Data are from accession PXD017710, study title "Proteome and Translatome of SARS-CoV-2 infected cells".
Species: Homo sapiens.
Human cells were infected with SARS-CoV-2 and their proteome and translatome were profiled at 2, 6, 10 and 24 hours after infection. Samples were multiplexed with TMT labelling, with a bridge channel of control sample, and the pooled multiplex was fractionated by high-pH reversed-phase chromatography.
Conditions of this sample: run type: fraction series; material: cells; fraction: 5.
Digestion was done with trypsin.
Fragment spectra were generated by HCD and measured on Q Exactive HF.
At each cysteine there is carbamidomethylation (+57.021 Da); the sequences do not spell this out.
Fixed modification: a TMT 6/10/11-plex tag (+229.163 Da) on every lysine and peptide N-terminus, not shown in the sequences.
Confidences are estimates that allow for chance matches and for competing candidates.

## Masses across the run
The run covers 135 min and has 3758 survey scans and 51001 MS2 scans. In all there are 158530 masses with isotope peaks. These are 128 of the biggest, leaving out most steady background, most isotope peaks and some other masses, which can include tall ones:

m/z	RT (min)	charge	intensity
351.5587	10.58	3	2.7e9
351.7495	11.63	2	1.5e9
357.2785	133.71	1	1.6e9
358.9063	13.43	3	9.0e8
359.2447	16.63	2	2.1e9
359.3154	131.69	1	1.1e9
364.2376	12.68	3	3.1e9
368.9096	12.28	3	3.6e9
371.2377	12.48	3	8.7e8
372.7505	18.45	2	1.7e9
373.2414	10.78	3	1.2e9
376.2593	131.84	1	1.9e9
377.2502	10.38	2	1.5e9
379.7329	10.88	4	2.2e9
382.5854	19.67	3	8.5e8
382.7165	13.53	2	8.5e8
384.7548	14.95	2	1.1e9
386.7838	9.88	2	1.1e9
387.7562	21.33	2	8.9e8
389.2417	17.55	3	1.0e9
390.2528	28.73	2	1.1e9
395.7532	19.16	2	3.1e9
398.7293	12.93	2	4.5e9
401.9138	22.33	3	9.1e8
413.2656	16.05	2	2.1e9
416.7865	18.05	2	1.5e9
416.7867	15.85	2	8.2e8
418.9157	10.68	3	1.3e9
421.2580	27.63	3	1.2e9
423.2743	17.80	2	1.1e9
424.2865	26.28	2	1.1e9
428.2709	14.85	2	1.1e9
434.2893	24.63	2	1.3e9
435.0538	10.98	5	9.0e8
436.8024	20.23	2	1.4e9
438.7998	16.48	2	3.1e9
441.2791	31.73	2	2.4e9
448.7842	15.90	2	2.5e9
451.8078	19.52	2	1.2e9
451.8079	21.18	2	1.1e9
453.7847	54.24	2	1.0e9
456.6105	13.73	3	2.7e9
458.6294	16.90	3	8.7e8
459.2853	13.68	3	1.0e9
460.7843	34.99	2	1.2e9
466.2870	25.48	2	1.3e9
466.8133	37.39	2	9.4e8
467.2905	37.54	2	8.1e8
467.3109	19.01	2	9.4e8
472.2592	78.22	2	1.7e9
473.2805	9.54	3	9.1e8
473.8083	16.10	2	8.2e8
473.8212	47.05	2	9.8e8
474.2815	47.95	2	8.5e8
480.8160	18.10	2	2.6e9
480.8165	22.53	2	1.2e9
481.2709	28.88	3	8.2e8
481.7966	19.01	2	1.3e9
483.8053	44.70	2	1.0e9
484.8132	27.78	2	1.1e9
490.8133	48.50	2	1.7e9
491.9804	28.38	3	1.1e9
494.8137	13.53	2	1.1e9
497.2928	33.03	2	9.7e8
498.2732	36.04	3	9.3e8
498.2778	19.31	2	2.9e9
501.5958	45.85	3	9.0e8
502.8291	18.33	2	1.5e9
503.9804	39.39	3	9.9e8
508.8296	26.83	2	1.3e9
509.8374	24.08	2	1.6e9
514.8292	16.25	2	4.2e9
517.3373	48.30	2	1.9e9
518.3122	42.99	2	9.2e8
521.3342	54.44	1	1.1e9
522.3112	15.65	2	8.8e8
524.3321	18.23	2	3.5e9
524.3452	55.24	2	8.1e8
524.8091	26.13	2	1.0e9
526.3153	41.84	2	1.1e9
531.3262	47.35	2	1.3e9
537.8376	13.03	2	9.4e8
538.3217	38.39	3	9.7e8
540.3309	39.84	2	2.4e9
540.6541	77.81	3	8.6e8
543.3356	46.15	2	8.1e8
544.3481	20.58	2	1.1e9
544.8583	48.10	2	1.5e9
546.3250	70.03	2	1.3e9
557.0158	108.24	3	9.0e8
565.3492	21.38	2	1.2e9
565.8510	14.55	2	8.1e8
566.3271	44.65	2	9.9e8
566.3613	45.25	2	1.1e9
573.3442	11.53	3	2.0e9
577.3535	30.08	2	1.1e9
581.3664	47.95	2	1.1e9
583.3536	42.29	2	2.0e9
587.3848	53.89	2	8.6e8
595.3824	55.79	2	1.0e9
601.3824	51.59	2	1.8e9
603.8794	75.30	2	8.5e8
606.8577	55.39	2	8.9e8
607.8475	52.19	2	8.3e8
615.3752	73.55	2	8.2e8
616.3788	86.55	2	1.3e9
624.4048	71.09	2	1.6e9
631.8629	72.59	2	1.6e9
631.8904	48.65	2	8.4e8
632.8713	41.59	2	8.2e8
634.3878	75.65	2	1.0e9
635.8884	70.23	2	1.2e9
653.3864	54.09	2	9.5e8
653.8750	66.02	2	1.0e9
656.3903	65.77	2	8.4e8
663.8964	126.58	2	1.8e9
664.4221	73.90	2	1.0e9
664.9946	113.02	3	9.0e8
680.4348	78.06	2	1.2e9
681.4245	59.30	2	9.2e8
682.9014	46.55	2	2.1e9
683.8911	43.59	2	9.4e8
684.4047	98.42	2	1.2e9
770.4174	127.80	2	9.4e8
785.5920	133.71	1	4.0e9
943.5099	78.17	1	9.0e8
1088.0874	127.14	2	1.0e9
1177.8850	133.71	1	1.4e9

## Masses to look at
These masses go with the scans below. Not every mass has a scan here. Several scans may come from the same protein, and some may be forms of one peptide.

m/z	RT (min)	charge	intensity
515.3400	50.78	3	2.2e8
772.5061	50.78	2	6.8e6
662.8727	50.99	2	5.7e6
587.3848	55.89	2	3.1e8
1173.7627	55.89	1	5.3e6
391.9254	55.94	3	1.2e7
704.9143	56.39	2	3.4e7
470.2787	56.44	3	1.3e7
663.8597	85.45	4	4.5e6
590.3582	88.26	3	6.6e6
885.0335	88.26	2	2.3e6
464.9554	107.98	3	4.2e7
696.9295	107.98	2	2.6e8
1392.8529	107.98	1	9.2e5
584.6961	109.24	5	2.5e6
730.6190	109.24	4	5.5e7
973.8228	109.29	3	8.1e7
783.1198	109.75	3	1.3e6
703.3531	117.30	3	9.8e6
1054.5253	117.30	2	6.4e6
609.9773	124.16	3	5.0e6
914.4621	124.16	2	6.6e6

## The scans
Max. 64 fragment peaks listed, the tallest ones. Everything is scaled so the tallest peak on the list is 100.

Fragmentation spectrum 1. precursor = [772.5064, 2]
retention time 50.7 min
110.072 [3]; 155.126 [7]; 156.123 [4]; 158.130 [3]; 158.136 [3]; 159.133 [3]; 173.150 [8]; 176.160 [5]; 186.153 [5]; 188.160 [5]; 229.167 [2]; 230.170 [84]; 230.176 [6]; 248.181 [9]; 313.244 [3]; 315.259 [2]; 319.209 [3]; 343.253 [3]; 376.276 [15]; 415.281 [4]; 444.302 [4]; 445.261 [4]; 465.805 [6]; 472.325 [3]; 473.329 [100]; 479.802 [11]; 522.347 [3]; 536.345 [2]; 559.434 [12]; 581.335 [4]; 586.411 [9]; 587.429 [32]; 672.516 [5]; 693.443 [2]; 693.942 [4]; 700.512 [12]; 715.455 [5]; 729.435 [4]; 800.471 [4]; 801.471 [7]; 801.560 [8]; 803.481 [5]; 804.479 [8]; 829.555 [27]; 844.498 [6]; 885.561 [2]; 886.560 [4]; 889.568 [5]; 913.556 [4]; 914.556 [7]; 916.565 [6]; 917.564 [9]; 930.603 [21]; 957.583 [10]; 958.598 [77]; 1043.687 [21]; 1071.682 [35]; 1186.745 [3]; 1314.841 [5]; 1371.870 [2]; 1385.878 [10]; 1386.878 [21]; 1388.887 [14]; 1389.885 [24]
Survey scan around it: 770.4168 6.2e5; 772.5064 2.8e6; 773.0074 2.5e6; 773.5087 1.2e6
Candidate sequences:
1. KLEEIPK (very high, 99%)
Assignments:
cleaved tag 230.170
y1 376.276
y2 473.329
b4++ 479.802
b5++ 536.345
a1 559.434
y3 586.411
b1 587.429
a2 672.516
b2 700.512
y4 715.455
a3 801.560
b3 829.555
y5 844.498
a4 930.603
y6 957.583
b4 958.598
a5 1043.687
b5 1071.682

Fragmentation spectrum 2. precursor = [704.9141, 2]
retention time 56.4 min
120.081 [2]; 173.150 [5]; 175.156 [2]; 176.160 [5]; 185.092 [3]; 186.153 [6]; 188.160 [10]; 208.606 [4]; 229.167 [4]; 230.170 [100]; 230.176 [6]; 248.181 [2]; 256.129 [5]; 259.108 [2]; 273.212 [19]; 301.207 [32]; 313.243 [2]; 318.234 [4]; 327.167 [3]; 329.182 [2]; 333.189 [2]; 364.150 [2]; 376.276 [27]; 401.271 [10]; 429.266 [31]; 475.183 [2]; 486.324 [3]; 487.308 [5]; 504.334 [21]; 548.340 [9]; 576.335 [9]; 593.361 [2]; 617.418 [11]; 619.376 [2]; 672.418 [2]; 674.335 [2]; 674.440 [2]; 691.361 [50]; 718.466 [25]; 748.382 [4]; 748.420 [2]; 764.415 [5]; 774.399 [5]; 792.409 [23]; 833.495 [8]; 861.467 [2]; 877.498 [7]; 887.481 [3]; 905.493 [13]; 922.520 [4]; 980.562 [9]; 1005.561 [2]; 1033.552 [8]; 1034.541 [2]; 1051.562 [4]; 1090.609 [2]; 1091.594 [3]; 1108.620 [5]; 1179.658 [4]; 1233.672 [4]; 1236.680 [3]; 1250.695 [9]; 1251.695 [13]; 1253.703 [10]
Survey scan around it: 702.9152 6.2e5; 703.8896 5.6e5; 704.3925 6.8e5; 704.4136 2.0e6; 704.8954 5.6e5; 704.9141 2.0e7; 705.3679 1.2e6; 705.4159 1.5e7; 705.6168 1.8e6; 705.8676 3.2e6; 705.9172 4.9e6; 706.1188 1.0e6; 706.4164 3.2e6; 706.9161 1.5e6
Candidate sequences:
1. AQFDTLQK (very high, 99%)
Assignments:
F immonium 120.081
cleaved tag 230.170
a1 273.212
b1 301.207
int FDT 364.150
y1 376.276
a2 401.271
b2 429.266
y2-H2O 486.324
y2-NH3 487.308
y2 504.334
a3 548.340
b3 576.335
y3 617.418
b4-NH3 674.335
b4 691.361
y4 718.466
a5 764.415
b5-H2O 774.399
b5 792.409
y5 833.495
a6 877.498
b6-H2O 887.481
b6 905.493
y6 980.562
a7 1005.561
b7 1033.552
y7-H2O 1090.609
y7-NH3 1091.594
y7 1108.620

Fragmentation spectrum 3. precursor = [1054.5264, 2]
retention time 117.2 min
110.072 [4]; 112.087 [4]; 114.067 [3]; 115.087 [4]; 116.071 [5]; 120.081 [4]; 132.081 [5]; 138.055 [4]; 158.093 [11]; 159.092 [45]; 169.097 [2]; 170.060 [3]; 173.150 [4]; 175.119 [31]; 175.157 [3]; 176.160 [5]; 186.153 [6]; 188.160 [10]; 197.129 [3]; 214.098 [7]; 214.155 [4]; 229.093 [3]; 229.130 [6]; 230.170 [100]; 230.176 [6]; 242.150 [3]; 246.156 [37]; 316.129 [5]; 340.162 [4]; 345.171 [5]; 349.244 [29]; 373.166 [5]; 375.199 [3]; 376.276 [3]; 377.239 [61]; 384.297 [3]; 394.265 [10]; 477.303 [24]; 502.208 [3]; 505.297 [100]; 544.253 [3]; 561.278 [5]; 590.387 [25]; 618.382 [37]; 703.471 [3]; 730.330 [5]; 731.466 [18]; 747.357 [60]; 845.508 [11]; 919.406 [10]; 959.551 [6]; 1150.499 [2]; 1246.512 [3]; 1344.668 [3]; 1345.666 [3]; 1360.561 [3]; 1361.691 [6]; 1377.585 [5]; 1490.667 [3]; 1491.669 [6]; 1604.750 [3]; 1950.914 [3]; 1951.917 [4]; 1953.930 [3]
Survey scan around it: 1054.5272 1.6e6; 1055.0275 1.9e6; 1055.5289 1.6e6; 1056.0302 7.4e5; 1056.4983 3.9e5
Candidate sequences:
1. FQIINNTEGDWWEAR (very high, 99%)
Assignments:
R-NH3 immonium 112.087
F immonium 120.081
y1-NH3 158.093
W immonium 159.092
y1 175.119
int QI-CO 214.155
int NN 229.093
y2-NH3 229.130
cleaved tag 230.170
int QI 242.150
y2 246.156
int WE 316.129
int WW-CO 345.171
a1 349.244
int WW 373.166
y3 375.199
b1 377.239
a2 477.303
int WWE 502.208
b2 505.297
y4-NH3 544.253
y4 561.278
a3 590.387
b3 618.382
a4 703.471
y5-NH3 730.330
b4 731.466
y5 747.357
b5 845.508
y7 919.406
b6 959.551
y10-NH3 1246.512
b10-NH3 1344.668
b10-NH3 iso1 1345.666
y11-NH3 1360.561
b10 1361.691
y11 1377.585
y12 1490.667
y12 iso1 1491.669

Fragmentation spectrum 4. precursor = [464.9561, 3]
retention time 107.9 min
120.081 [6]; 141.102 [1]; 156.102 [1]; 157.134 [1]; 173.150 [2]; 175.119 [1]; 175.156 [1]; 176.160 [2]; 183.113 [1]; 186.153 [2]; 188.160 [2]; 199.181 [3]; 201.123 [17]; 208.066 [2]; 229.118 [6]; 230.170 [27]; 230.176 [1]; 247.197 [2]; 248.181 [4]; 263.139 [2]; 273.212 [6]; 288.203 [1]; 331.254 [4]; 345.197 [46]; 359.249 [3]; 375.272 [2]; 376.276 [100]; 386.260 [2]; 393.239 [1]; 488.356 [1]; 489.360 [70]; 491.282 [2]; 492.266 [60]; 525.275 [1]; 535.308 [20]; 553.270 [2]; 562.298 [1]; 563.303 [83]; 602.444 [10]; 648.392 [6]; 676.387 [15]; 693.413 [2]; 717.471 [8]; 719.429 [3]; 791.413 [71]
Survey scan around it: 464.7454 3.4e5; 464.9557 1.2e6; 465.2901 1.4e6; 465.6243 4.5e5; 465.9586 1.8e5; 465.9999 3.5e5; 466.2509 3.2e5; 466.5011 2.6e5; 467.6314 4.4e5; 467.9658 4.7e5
Candidate sequences:
1. DFAIDIIK (very high, 99%)
Assignments:
F immonium 120.081
int ID-CO 201.123
int ID 229.118
cleaved tag 230.170
b1 345.197
y1-NH3 359.249
y1 376.276
y2 489.360
b2 492.266
a3 535.308
b3 563.303
y3 602.444
a4 648.392
b4 676.387
y4 717.471
b5 791.413

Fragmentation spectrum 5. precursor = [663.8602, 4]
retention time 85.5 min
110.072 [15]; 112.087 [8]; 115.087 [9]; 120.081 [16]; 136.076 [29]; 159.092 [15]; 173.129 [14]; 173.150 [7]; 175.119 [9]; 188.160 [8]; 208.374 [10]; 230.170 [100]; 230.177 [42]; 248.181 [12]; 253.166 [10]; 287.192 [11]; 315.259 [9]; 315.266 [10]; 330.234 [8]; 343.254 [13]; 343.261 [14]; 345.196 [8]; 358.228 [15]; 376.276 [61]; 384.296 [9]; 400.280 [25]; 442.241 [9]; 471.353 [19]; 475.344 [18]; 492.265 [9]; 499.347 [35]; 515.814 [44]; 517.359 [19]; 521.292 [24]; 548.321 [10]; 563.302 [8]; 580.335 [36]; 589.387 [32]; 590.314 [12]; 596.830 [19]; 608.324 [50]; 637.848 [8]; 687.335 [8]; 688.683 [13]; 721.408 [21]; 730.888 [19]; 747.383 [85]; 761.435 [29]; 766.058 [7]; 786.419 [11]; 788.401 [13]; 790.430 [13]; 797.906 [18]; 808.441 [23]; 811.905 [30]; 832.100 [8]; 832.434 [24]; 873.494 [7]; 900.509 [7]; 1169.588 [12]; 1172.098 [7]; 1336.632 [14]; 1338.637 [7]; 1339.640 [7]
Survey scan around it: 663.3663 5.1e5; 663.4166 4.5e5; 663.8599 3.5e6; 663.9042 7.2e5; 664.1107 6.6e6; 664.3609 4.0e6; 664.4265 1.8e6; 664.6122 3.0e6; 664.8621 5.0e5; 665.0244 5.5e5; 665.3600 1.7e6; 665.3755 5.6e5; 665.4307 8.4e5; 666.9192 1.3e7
Candidate sequences:
1. GAYSLSIRDWDEIRGDNVK (very high, 99%)
Assignments:
R-NH3 immonium 112.087
Y immonium 136.076
W immonium 159.092
cleaved tag 230.170
b1 287.192
a2 330.234
b2 358.228
y1 376.276
int IRGD 442.241
y2 475.344
y7++ 515.814
b3 521.292
y8++ 580.335
y3 589.387
b4-H2O 590.314
b9++ 596.830
b4 608.324
y9++ 637.848
b16+++ 688.683
b5 721.408
y10++ 730.888
b11++ 747.383
y5 761.435
y11++ 788.401
b6-H2O 790.430
b6 808.441
b12++ 811.905
y6-NH3 900.509

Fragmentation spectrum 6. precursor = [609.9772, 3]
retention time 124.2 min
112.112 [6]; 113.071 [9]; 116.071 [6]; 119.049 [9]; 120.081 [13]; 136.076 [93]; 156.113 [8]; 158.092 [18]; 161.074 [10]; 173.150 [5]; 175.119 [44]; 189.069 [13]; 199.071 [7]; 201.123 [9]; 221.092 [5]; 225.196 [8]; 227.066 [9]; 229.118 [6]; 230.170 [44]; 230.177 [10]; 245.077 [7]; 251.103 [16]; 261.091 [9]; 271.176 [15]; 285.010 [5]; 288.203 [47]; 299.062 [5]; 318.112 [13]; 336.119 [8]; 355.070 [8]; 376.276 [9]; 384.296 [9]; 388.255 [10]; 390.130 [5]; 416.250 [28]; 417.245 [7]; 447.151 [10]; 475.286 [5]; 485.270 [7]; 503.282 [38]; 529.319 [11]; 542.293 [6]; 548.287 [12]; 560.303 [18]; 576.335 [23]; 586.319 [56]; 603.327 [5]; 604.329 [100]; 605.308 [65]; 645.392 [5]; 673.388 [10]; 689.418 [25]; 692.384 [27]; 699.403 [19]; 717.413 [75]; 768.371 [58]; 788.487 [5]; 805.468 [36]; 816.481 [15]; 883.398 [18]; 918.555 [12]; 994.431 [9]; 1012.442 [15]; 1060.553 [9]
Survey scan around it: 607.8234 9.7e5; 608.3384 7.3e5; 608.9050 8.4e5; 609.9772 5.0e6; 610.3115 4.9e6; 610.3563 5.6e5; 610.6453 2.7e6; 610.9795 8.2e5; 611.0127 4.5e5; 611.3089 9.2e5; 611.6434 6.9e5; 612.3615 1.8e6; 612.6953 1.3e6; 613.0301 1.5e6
Candidate sequences:
1. WSTLVEDYGMELR (very high, 99%)
Assignments:
Y immonium 136.076
y1-NH3 158.092
int GM-CO 161.074
y1 175.119
int GM 189.069
int VE-CO 201.123
int YG 221.092
int ED-H2O 227.066
int VE 229.118
cleaved tag 230.170
int ED 245.077
int ME 261.091
y2-NH3 271.176
y2 288.203
int GME 318.112
int DYG 336.119
a1 388.255
b1 416.250
y3 417.245
a2 475.286
b2-H2O 485.270
b2 503.282
y4 548.287
a3 576.335
b3-H2O 586.319
b3 604.329
y5 605.308
a4 689.418
b4-H2O 699.403
b4 717.413
y6 768.371
a5 788.487
b5 816.481
y7 883.398
y8-H2O 994.431
y8 1012.442
b7 1060.553

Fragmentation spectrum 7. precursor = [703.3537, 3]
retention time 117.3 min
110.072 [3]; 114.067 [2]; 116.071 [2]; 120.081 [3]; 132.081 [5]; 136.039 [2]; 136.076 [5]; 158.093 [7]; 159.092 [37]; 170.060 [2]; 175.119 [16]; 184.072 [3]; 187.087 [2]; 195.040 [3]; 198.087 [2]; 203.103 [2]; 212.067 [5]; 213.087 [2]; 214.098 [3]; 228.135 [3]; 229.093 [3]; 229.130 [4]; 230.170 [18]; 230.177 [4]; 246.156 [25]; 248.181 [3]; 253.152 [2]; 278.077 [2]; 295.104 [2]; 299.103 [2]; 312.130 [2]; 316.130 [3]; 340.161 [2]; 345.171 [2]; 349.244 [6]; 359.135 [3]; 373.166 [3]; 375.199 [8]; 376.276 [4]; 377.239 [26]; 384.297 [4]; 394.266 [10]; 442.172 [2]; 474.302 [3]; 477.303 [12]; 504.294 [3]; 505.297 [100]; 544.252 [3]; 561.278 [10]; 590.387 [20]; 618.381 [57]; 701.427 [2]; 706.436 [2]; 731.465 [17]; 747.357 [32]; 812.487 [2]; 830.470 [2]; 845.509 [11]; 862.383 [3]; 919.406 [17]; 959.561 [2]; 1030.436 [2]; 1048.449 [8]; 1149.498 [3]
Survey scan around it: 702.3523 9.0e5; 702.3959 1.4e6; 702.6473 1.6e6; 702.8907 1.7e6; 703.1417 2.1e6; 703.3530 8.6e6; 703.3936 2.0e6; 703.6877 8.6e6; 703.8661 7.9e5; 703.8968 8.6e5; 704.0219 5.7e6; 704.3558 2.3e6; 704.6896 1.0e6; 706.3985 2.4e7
Same neutral mass as scan 3, at another charge and at about the same time. The peaks in common include scan 3's b4, b5, y1, y2, y3, y4, y5 and y7.
Candidate sequences:
1. FQIINNTEGDWWEAR (very high, 99%)
Assignments:
F immonium 120.081
y1-NH3 158.093
W immonium 159.092
y1 175.119
int IN 228.135
int NN 229.093
y2-NH3 229.130
cleaved tag 230.170
y2 246.156
int WE 316.130
int WW-CO 345.171
a1 349.244
int GDW 359.135
int WW 373.166
y3 375.199
b1 377.239
a2 477.303
b2 505.297
y4-NH3 544.252
y4 561.278
a3 590.387
b3 618.381
b4 731.465
y5 747.357
b5 845.509
y6 862.383
y7 919.406
y8-H2O 1030.436
y8 1048.449
y9 1149.498

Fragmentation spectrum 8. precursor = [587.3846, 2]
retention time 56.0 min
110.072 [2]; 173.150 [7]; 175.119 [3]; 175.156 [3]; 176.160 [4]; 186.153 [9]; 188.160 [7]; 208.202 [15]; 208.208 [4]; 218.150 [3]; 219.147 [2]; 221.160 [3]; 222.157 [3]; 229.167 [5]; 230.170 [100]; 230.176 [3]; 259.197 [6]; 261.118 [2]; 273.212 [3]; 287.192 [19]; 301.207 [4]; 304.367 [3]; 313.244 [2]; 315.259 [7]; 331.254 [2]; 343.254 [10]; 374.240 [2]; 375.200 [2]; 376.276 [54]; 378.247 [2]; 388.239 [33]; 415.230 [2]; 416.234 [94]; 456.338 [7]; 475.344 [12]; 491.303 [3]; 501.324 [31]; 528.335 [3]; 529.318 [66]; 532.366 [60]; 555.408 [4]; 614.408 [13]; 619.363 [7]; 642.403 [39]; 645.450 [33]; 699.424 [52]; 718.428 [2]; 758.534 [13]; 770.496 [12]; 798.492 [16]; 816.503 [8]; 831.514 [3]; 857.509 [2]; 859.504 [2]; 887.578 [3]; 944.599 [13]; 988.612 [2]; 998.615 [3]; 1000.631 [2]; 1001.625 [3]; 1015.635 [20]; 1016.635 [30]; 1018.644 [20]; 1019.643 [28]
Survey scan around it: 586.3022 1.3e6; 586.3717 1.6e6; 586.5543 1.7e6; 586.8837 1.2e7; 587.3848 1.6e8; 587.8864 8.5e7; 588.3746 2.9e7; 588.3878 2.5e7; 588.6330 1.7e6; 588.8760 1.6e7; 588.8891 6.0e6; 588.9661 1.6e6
Candidate sequences:
1. GEIIGVK (very high, 99%)
Assignments:
cleaved tag 230.170
a1 259.197
b1 287.192
y1 376.276
a2 388.239
b2 416.234
y2 475.344
a3 501.324
b3 529.318
y3 532.366
a4 614.408
b4 642.403
y4 645.450
b5 699.424
y5 758.534
a6 770.496
b6 798.492
y6 887.578

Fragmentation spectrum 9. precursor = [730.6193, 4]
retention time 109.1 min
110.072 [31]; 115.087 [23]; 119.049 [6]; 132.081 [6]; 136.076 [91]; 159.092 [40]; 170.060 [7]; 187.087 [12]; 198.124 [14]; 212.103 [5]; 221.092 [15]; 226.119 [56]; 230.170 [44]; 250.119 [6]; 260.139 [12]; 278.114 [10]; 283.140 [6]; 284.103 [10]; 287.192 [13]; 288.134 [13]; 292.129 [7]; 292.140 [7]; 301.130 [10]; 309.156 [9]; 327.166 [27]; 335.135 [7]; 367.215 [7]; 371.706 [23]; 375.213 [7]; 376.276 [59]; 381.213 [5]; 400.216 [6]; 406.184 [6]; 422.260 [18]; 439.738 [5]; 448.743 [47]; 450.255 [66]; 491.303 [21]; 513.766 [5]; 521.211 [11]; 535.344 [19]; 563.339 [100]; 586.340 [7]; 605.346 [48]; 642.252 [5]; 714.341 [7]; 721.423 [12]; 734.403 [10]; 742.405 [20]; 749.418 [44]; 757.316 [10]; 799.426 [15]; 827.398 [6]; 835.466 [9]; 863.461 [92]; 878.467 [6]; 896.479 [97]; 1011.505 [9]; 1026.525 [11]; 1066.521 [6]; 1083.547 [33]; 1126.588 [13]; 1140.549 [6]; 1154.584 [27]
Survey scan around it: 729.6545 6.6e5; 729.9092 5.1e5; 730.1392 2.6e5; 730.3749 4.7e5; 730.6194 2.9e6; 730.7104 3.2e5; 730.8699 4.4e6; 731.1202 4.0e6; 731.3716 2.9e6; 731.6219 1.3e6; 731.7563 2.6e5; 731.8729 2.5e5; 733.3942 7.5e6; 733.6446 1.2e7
Candidate sequences:
1. GYIWNYGAIPQTWEDPGHNDK (very high, 99%)
Assignments:
H immonium 110.072
Y immonium 136.076
W immonium 159.092
int PQ-CO 198.124
int YG 221.092
int PQ 226.119
cleaved tag 230.170
int NY-CO 250.119
int TW-CO 260.139
int NY 278.114
b1 287.192
int TW 288.134
int YGA 292.129
int PGH 292.140
int WN 301.130
int PQT-H2O 309.156
int PQT 327.166
int NYG 335.135
y4++ 371.706
y1 376.276
y5++ 400.216
int PGHN 406.184
a2 422.260
y6-H2O++ 439.738
y6++ 448.743
b2 450.255
y2 491.303
int WNYG 521.211
a3 535.344
b3 563.339
y3 605.346
y10++ 714.341
a4 721.423
y4 742.405
b4 749.418
int PQTWED 757.316
y5 799.426
a5 835.466
b5 863.461
y6-H2O 878.467
y6 896.479
y7 1011.505
b6 1026.525
b7-NH3 1066.521
b7 1083.547
a8 1126.588
y8 1140.549
b8 1154.584

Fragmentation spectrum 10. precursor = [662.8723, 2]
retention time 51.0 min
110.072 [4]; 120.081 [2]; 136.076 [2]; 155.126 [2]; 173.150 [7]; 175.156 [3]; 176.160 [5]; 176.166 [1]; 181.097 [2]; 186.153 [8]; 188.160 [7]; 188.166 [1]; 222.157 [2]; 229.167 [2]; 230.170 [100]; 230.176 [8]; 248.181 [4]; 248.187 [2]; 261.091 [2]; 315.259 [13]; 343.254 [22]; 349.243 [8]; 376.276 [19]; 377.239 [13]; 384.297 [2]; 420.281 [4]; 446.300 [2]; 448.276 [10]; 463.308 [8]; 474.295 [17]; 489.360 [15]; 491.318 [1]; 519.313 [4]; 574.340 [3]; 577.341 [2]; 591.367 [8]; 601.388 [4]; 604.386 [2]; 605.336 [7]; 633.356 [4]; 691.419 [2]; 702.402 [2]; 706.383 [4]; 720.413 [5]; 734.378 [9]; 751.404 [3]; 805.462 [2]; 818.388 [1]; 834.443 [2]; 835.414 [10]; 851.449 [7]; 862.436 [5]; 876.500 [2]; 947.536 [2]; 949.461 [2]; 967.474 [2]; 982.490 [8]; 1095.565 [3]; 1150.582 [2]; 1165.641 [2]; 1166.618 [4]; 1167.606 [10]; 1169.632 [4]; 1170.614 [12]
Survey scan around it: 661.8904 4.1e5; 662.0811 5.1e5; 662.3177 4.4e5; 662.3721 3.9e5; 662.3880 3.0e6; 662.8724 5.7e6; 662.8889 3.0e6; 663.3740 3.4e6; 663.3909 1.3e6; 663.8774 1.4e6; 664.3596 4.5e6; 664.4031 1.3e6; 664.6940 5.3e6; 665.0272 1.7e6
Candidate sequences:
1. LMMEQSK (very high, 99%)
Assignments:
cleaved tag 230.170
a1 315.259
b1 343.254
y1 376.276
a2 446.300
y2 463.308
b2 474.295
y3-NH3 574.340
a3 577.341
y3 591.367
b3 605.336
y4-H2O 702.402
a4 706.383
y4 720.413
b4 734.378
a5 834.443
y5 851.449
b5 862.436
b6 949.461
y6 982.490
Probable co-eluting peptide: FAANSDLK (2+, m/z 662.39): b2 448.276, y2 489.360, b3 519.313, y3 604.386, b4 633.356, y4 691.419, y5 805.462, b6 835.414, y6 876.500, y7 947.536

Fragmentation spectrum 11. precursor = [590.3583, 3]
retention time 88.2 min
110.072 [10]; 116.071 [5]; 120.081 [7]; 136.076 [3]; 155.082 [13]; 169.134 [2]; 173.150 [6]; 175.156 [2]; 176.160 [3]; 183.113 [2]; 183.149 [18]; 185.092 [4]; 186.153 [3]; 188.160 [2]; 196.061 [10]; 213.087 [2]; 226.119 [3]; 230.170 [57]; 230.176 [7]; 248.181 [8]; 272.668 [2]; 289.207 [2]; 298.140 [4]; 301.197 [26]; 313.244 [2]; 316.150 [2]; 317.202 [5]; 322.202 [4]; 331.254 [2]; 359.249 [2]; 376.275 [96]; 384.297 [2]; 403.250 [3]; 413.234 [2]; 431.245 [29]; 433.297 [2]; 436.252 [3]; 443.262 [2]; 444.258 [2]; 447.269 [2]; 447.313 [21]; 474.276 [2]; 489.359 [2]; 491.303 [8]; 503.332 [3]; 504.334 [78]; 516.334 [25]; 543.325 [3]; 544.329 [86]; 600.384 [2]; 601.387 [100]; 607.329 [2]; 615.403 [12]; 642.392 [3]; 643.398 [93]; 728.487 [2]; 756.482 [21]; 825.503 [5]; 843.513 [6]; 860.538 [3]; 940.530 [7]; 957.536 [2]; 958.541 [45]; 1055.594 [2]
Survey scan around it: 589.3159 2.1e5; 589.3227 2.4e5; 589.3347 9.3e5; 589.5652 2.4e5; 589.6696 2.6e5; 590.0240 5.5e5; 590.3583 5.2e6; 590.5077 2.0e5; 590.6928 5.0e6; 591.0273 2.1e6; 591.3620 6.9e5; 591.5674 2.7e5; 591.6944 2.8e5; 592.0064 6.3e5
Candidate sequences:
1. SNLVISDPIPGAK (very high, 99%)
Assignments:
int PG 155.082
int DP-CO 185.092
int DP 213.087
int PGA 226.119
cleaved tag 230.170
a1 289.207
int ISD-H2O 298.140
y4++ 301.197
int ISD 316.150
b1 317.202
y1-NH3 359.249
y1 376.275
a2 403.250
b2-H2O 413.234
b2 431.245
int PIPGA 436.252
y2 447.313
y3 504.334
a3 516.334
b3 544.329
y4 601.387
a4 615.403
b4 643.398
a5 728.487
b5 756.482
b6-H2O 825.503
b6 843.513
b7-H2O 940.530
b7 958.541
b8 1055.594

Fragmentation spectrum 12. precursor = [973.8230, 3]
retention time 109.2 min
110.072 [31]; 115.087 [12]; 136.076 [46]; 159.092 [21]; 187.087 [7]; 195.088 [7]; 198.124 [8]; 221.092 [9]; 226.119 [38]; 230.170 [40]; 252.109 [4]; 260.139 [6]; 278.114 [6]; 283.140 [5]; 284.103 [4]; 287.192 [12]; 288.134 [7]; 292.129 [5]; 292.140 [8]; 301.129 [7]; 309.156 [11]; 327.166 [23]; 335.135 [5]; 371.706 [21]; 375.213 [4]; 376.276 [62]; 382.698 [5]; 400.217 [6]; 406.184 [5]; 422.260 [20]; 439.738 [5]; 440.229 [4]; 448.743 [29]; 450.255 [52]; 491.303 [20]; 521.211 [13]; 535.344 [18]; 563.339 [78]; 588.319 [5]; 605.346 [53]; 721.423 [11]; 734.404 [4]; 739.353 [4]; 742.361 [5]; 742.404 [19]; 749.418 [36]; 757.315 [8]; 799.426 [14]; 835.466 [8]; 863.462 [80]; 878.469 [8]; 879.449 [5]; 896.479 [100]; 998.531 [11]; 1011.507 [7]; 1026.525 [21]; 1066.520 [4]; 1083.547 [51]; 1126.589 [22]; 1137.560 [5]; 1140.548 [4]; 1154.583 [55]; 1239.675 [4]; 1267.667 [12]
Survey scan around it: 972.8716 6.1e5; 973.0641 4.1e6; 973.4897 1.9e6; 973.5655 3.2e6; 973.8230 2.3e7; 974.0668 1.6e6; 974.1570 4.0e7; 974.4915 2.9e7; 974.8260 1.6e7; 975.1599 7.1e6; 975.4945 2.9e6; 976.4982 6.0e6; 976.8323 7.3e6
Same neutral mass as scan 9, in a different charge state and at about the same time. Shared peaks include that scan's y4, y4++, y5, y5++, y6, y6++, y7 and y8.
Candidate sequences:
1. GYIWNYGAIPQTWEDPGHNDK (very high, 99%)
Assignments:
H immonium 110.072
Y immonium 136.076
W immonium 159.092
int GH 195.088
int PQ-CO 198.124
int YG 221.092
int PQ 226.119
cleaved tag 230.170
int HN 252.109
int TW-CO 260.139
int NY 278.114
b1 287.192
int TW 288.134
int YGA 292.129
int PGH 292.140
int WN 301.129
int PQT-H2O 309.156
int PQT 327.166
int NYG 335.135
y4++ 371.706
y1 376.276
y5++ 400.217
int PGHN 406.184
a2 422.260
y6-H2O++ 439.738
y6-NH3++ 440.229
y6++ 448.743
b2 450.255
y2 491.303
int WNYG 521.211
a3 535.344
b3 563.339
y3-NH3 588.319
y3 605.346
a4 721.423
y4 742.404
b4 749.418
int PQTWED 757.315
y5 799.426
a5 835.466
b5 863.462
y6-H2O 878.469
y6-NH3 879.449
y6 896.479
a6 998.531
y7 1011.507
b6 1026.525
b7-NH3 1066.520
b7 1083.547
a8 1126.589
b8-NH3 1137.560
y8 1140.548
b8 1154.583
a9 1239.675
b9 1267.667

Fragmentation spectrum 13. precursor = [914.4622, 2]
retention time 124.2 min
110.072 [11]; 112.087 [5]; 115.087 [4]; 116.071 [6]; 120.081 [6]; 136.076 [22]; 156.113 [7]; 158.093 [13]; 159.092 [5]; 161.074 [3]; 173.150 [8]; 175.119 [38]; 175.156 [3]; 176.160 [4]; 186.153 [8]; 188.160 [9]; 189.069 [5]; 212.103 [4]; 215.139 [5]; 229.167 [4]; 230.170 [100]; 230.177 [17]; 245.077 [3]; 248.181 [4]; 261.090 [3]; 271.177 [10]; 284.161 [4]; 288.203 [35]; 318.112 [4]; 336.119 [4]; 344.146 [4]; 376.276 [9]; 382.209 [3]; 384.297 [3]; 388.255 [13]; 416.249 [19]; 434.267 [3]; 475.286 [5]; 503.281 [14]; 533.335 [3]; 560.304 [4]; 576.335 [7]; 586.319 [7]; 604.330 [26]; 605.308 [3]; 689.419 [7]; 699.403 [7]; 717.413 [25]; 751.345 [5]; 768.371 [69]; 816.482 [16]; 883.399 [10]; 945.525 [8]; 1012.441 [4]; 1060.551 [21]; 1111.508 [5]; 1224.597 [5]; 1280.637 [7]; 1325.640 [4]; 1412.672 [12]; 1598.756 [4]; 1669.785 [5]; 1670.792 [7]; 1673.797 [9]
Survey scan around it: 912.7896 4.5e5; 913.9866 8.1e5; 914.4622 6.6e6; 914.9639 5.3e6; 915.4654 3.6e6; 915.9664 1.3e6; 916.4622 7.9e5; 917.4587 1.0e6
The same neutral mass as scan 6, in a different charge state and at about the same time. The peaks in common include scan 6's b5, b7, y1, y2, y5, y6, y7 and y8.
Candidate sequences:
1. WSTLVEDYGMELR (very high, 99%)
Assignments:
R-NH3 immonium 112.087
Y immonium 136.076
y1-NH3 158.093
W immonium 159.092
int GM-CO 161.074
y1 175.119
int GM 189.069
int TL 215.139
cleaved tag 230.170
int ED 245.077
int ME 261.090
y2-NH3 271.177
y2 288.203
int GME 318.112
int DYG 336.119
int VED 344.146
a1 388.255
b1 416.249
a2 475.286
b2 503.281
a3 576.335
b3-H2O 586.319
b3 604.330
y5 605.308
a4 689.419
b4-H2O 699.403
b4 717.413
y6-NH3 751.345
y6 768.371
b5 816.482
y7 883.399
b6 945.525
y8 1012.441
b7 1060.551
y9 1111.508
y10 1224.597
b9 1280.637
y11 1325.640
y12 1412.672

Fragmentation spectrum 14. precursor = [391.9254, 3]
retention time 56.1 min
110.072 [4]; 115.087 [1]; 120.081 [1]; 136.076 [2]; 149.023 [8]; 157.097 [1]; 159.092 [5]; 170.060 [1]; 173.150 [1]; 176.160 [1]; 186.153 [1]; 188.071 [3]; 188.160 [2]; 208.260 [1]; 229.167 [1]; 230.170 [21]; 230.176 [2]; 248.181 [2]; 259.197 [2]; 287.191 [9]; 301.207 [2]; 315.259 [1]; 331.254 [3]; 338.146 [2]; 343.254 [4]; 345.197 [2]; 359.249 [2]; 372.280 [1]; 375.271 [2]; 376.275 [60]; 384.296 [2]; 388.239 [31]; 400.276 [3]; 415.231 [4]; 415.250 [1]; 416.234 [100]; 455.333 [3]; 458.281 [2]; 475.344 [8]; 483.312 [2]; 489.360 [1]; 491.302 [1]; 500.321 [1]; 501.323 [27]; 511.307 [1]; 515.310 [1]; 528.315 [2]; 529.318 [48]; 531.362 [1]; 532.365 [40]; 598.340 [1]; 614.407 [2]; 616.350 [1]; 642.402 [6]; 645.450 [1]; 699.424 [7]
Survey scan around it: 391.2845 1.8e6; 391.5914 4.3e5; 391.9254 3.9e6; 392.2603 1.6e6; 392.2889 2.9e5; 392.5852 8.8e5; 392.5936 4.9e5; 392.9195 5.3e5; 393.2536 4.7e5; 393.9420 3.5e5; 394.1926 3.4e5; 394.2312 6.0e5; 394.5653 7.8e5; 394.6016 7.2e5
The same neutral mass as scan 8, in a different charge state and at about the same time. Shared peaks include that scan's b2, b3, b4, b5, y1, y2, y3 and y4.
Candidate sequences:
1. GEIIGVK (very high, 98%)
Assignments:
int GV 157.097
cleaved tag 230.170
a1 259.197
b1 287.191
y1-NH3 359.249
y1 376.275
a2 388.239
b2 416.234
y2 475.344
a3 501.323
b3-H2O 511.307
b3 529.318
y3 532.365
a4 614.407
b4 642.402
y4 645.450
b5 699.424

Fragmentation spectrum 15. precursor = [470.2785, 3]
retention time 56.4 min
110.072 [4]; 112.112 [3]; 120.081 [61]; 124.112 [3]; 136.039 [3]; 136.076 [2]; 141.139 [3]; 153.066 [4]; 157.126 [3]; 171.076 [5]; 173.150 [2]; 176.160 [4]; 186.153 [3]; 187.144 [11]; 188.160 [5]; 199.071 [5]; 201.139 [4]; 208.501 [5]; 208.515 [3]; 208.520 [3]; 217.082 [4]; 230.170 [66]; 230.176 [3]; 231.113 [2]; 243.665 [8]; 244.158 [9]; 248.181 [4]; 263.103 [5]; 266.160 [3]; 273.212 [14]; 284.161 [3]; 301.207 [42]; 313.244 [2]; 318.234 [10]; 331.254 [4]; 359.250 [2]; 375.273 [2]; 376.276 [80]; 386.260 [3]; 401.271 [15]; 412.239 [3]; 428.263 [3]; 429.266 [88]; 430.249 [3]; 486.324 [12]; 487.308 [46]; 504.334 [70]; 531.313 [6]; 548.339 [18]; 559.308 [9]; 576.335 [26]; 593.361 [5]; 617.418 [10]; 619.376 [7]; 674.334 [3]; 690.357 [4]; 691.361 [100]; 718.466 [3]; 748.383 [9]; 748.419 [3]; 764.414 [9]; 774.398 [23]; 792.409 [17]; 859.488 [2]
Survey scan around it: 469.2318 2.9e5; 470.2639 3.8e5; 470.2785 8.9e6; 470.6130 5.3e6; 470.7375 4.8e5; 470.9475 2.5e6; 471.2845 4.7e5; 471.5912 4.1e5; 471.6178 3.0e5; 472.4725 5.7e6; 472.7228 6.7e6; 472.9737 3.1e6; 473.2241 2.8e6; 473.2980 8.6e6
Same neutral mass as scan 2, at another charge and at about the same time. Shared peaks include scan 2's b2, b3, b4, b5, y1, y2, y3 and y4.
Candidate sequences:
1. AQFDTLQK (very high, 99%)
Assignments:
F immonium 120.081
int DT-H2O 199.071
int DT 217.082
cleaved tag 230.170
y2-NH3++ 244.158
int FD 263.103
a1 273.212
b1 301.207
y1-NH3 359.250
y1 376.276
a2 401.271
b2-NH3 412.239
b2 429.266
y2-H2O 486.324
y2-NH3 487.308
y2 504.334
a3 548.339
b3-NH3 559.308
b3 576.335
y3 617.418
b4-NH3 674.334
b4 691.361
y4 718.466
a5 764.414
b5-H2O 774.398
b5 792.409

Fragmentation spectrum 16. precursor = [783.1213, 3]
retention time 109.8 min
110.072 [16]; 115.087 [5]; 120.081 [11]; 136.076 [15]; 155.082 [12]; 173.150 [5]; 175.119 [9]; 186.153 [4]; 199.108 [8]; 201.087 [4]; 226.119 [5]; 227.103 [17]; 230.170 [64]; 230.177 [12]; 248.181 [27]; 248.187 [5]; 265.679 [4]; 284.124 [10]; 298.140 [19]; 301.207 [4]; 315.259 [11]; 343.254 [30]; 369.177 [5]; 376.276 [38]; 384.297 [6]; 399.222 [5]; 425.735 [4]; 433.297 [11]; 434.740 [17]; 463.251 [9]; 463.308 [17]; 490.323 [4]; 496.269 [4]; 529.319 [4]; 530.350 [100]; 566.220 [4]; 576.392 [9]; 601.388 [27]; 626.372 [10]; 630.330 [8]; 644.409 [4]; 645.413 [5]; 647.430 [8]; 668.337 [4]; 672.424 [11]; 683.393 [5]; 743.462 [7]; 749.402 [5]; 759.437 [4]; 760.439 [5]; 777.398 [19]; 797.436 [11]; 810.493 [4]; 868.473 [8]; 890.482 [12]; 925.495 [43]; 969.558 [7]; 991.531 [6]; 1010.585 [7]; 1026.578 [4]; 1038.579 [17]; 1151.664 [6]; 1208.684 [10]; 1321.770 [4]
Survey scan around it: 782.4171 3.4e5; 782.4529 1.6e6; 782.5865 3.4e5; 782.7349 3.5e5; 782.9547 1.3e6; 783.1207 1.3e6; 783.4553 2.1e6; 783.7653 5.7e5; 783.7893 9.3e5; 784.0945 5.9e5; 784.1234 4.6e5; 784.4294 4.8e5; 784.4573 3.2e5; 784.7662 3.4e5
Candidate sequences:
1. LPGEGNAGLLGLGPEAAAPGK (very high, 99%)
Assignments:
int PG 155.082
int PE-CO 199.108
int EA 201.087
int APG 226.119
int PE 227.103
cleaved tag 230.170
y3++ 265.679
int PGE 284.124
int PEA 298.140
a1 315.259
b1 343.254
int PEAA 369.177
y1 376.276
y2 433.297
y3 530.350
y4 601.388
b4 626.372
y5 672.424
b5 683.393
y6 743.462
b6 797.436
b7 868.473
b8 925.495
y8 969.558
a9 1010.585
y9 1026.578
b9 1038.579
b10 1151.664
b11 1208.684
b12 1321.770

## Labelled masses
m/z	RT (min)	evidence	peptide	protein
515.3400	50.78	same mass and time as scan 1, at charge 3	KLEEIPK	PSMD12
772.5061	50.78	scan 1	KLEEIPK	PSMD12
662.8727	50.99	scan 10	LMMEQSK	AKAP8L
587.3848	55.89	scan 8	GEIIGVK	PPA1
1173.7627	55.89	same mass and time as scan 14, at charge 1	GEIIGVK	PPA1
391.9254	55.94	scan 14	GEIIGVK	PPA1
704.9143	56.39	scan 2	AQFDTLQK	YES1
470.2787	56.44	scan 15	AQFDTLQK	YES1
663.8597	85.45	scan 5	GAYSLSIRDWDEIRGDNVK	YES1
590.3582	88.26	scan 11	SNLVISDPIPGAK	BAIAP2
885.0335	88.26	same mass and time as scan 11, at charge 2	SNLVISDPIPGAK	BAIAP2
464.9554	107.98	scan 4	DFAIDIIK	PPA1
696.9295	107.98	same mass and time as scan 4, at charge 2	DFAIDIIK	PPA1
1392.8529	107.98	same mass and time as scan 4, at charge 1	DFAIDIIK	PPA1
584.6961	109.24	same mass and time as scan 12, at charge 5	GYIWNYGAIPQTWEDPGHNDK	PPA1
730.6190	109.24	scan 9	GYIWNYGAIPQTWEDPGHNDK	PPA1
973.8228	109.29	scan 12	GYIWNYGAIPQTWEDPGHNDK	PPA1
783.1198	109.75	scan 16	LPGEGNAGLLGLGPEAAAPGK	BRD2
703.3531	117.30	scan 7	FQIINNTEGDWWEAR	YES1
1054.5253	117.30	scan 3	FQIINNTEGDWWEAR	YES1
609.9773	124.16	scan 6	WSTLVEDYGMELR	PSMD12
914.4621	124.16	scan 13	WSTLVEDYGMELR	PSMD12

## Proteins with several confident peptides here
- Scans 1, 6 and 13: 2 peptides of 26S proteasome non-ATPase regulatory subunit 12 (PSMD12, O00232). These scans cover residues 295-301 and 317-329 of its 456 residues.
- Scans 2, 3, 5, 7 and 15: 3 peptides of Tyrosine-protein kinase Yes (YES1, P07947). These scans cover residues 118-132, 192-210 and 228-235 of its 543 residues.
- Scans 4, 8, 9, 12 and 14: 3 peptides of Inorganic pyrophosphatase (PPA1, Q15181). These scans cover residues 89-109, 133-139 and 214-221 of its 289 residues.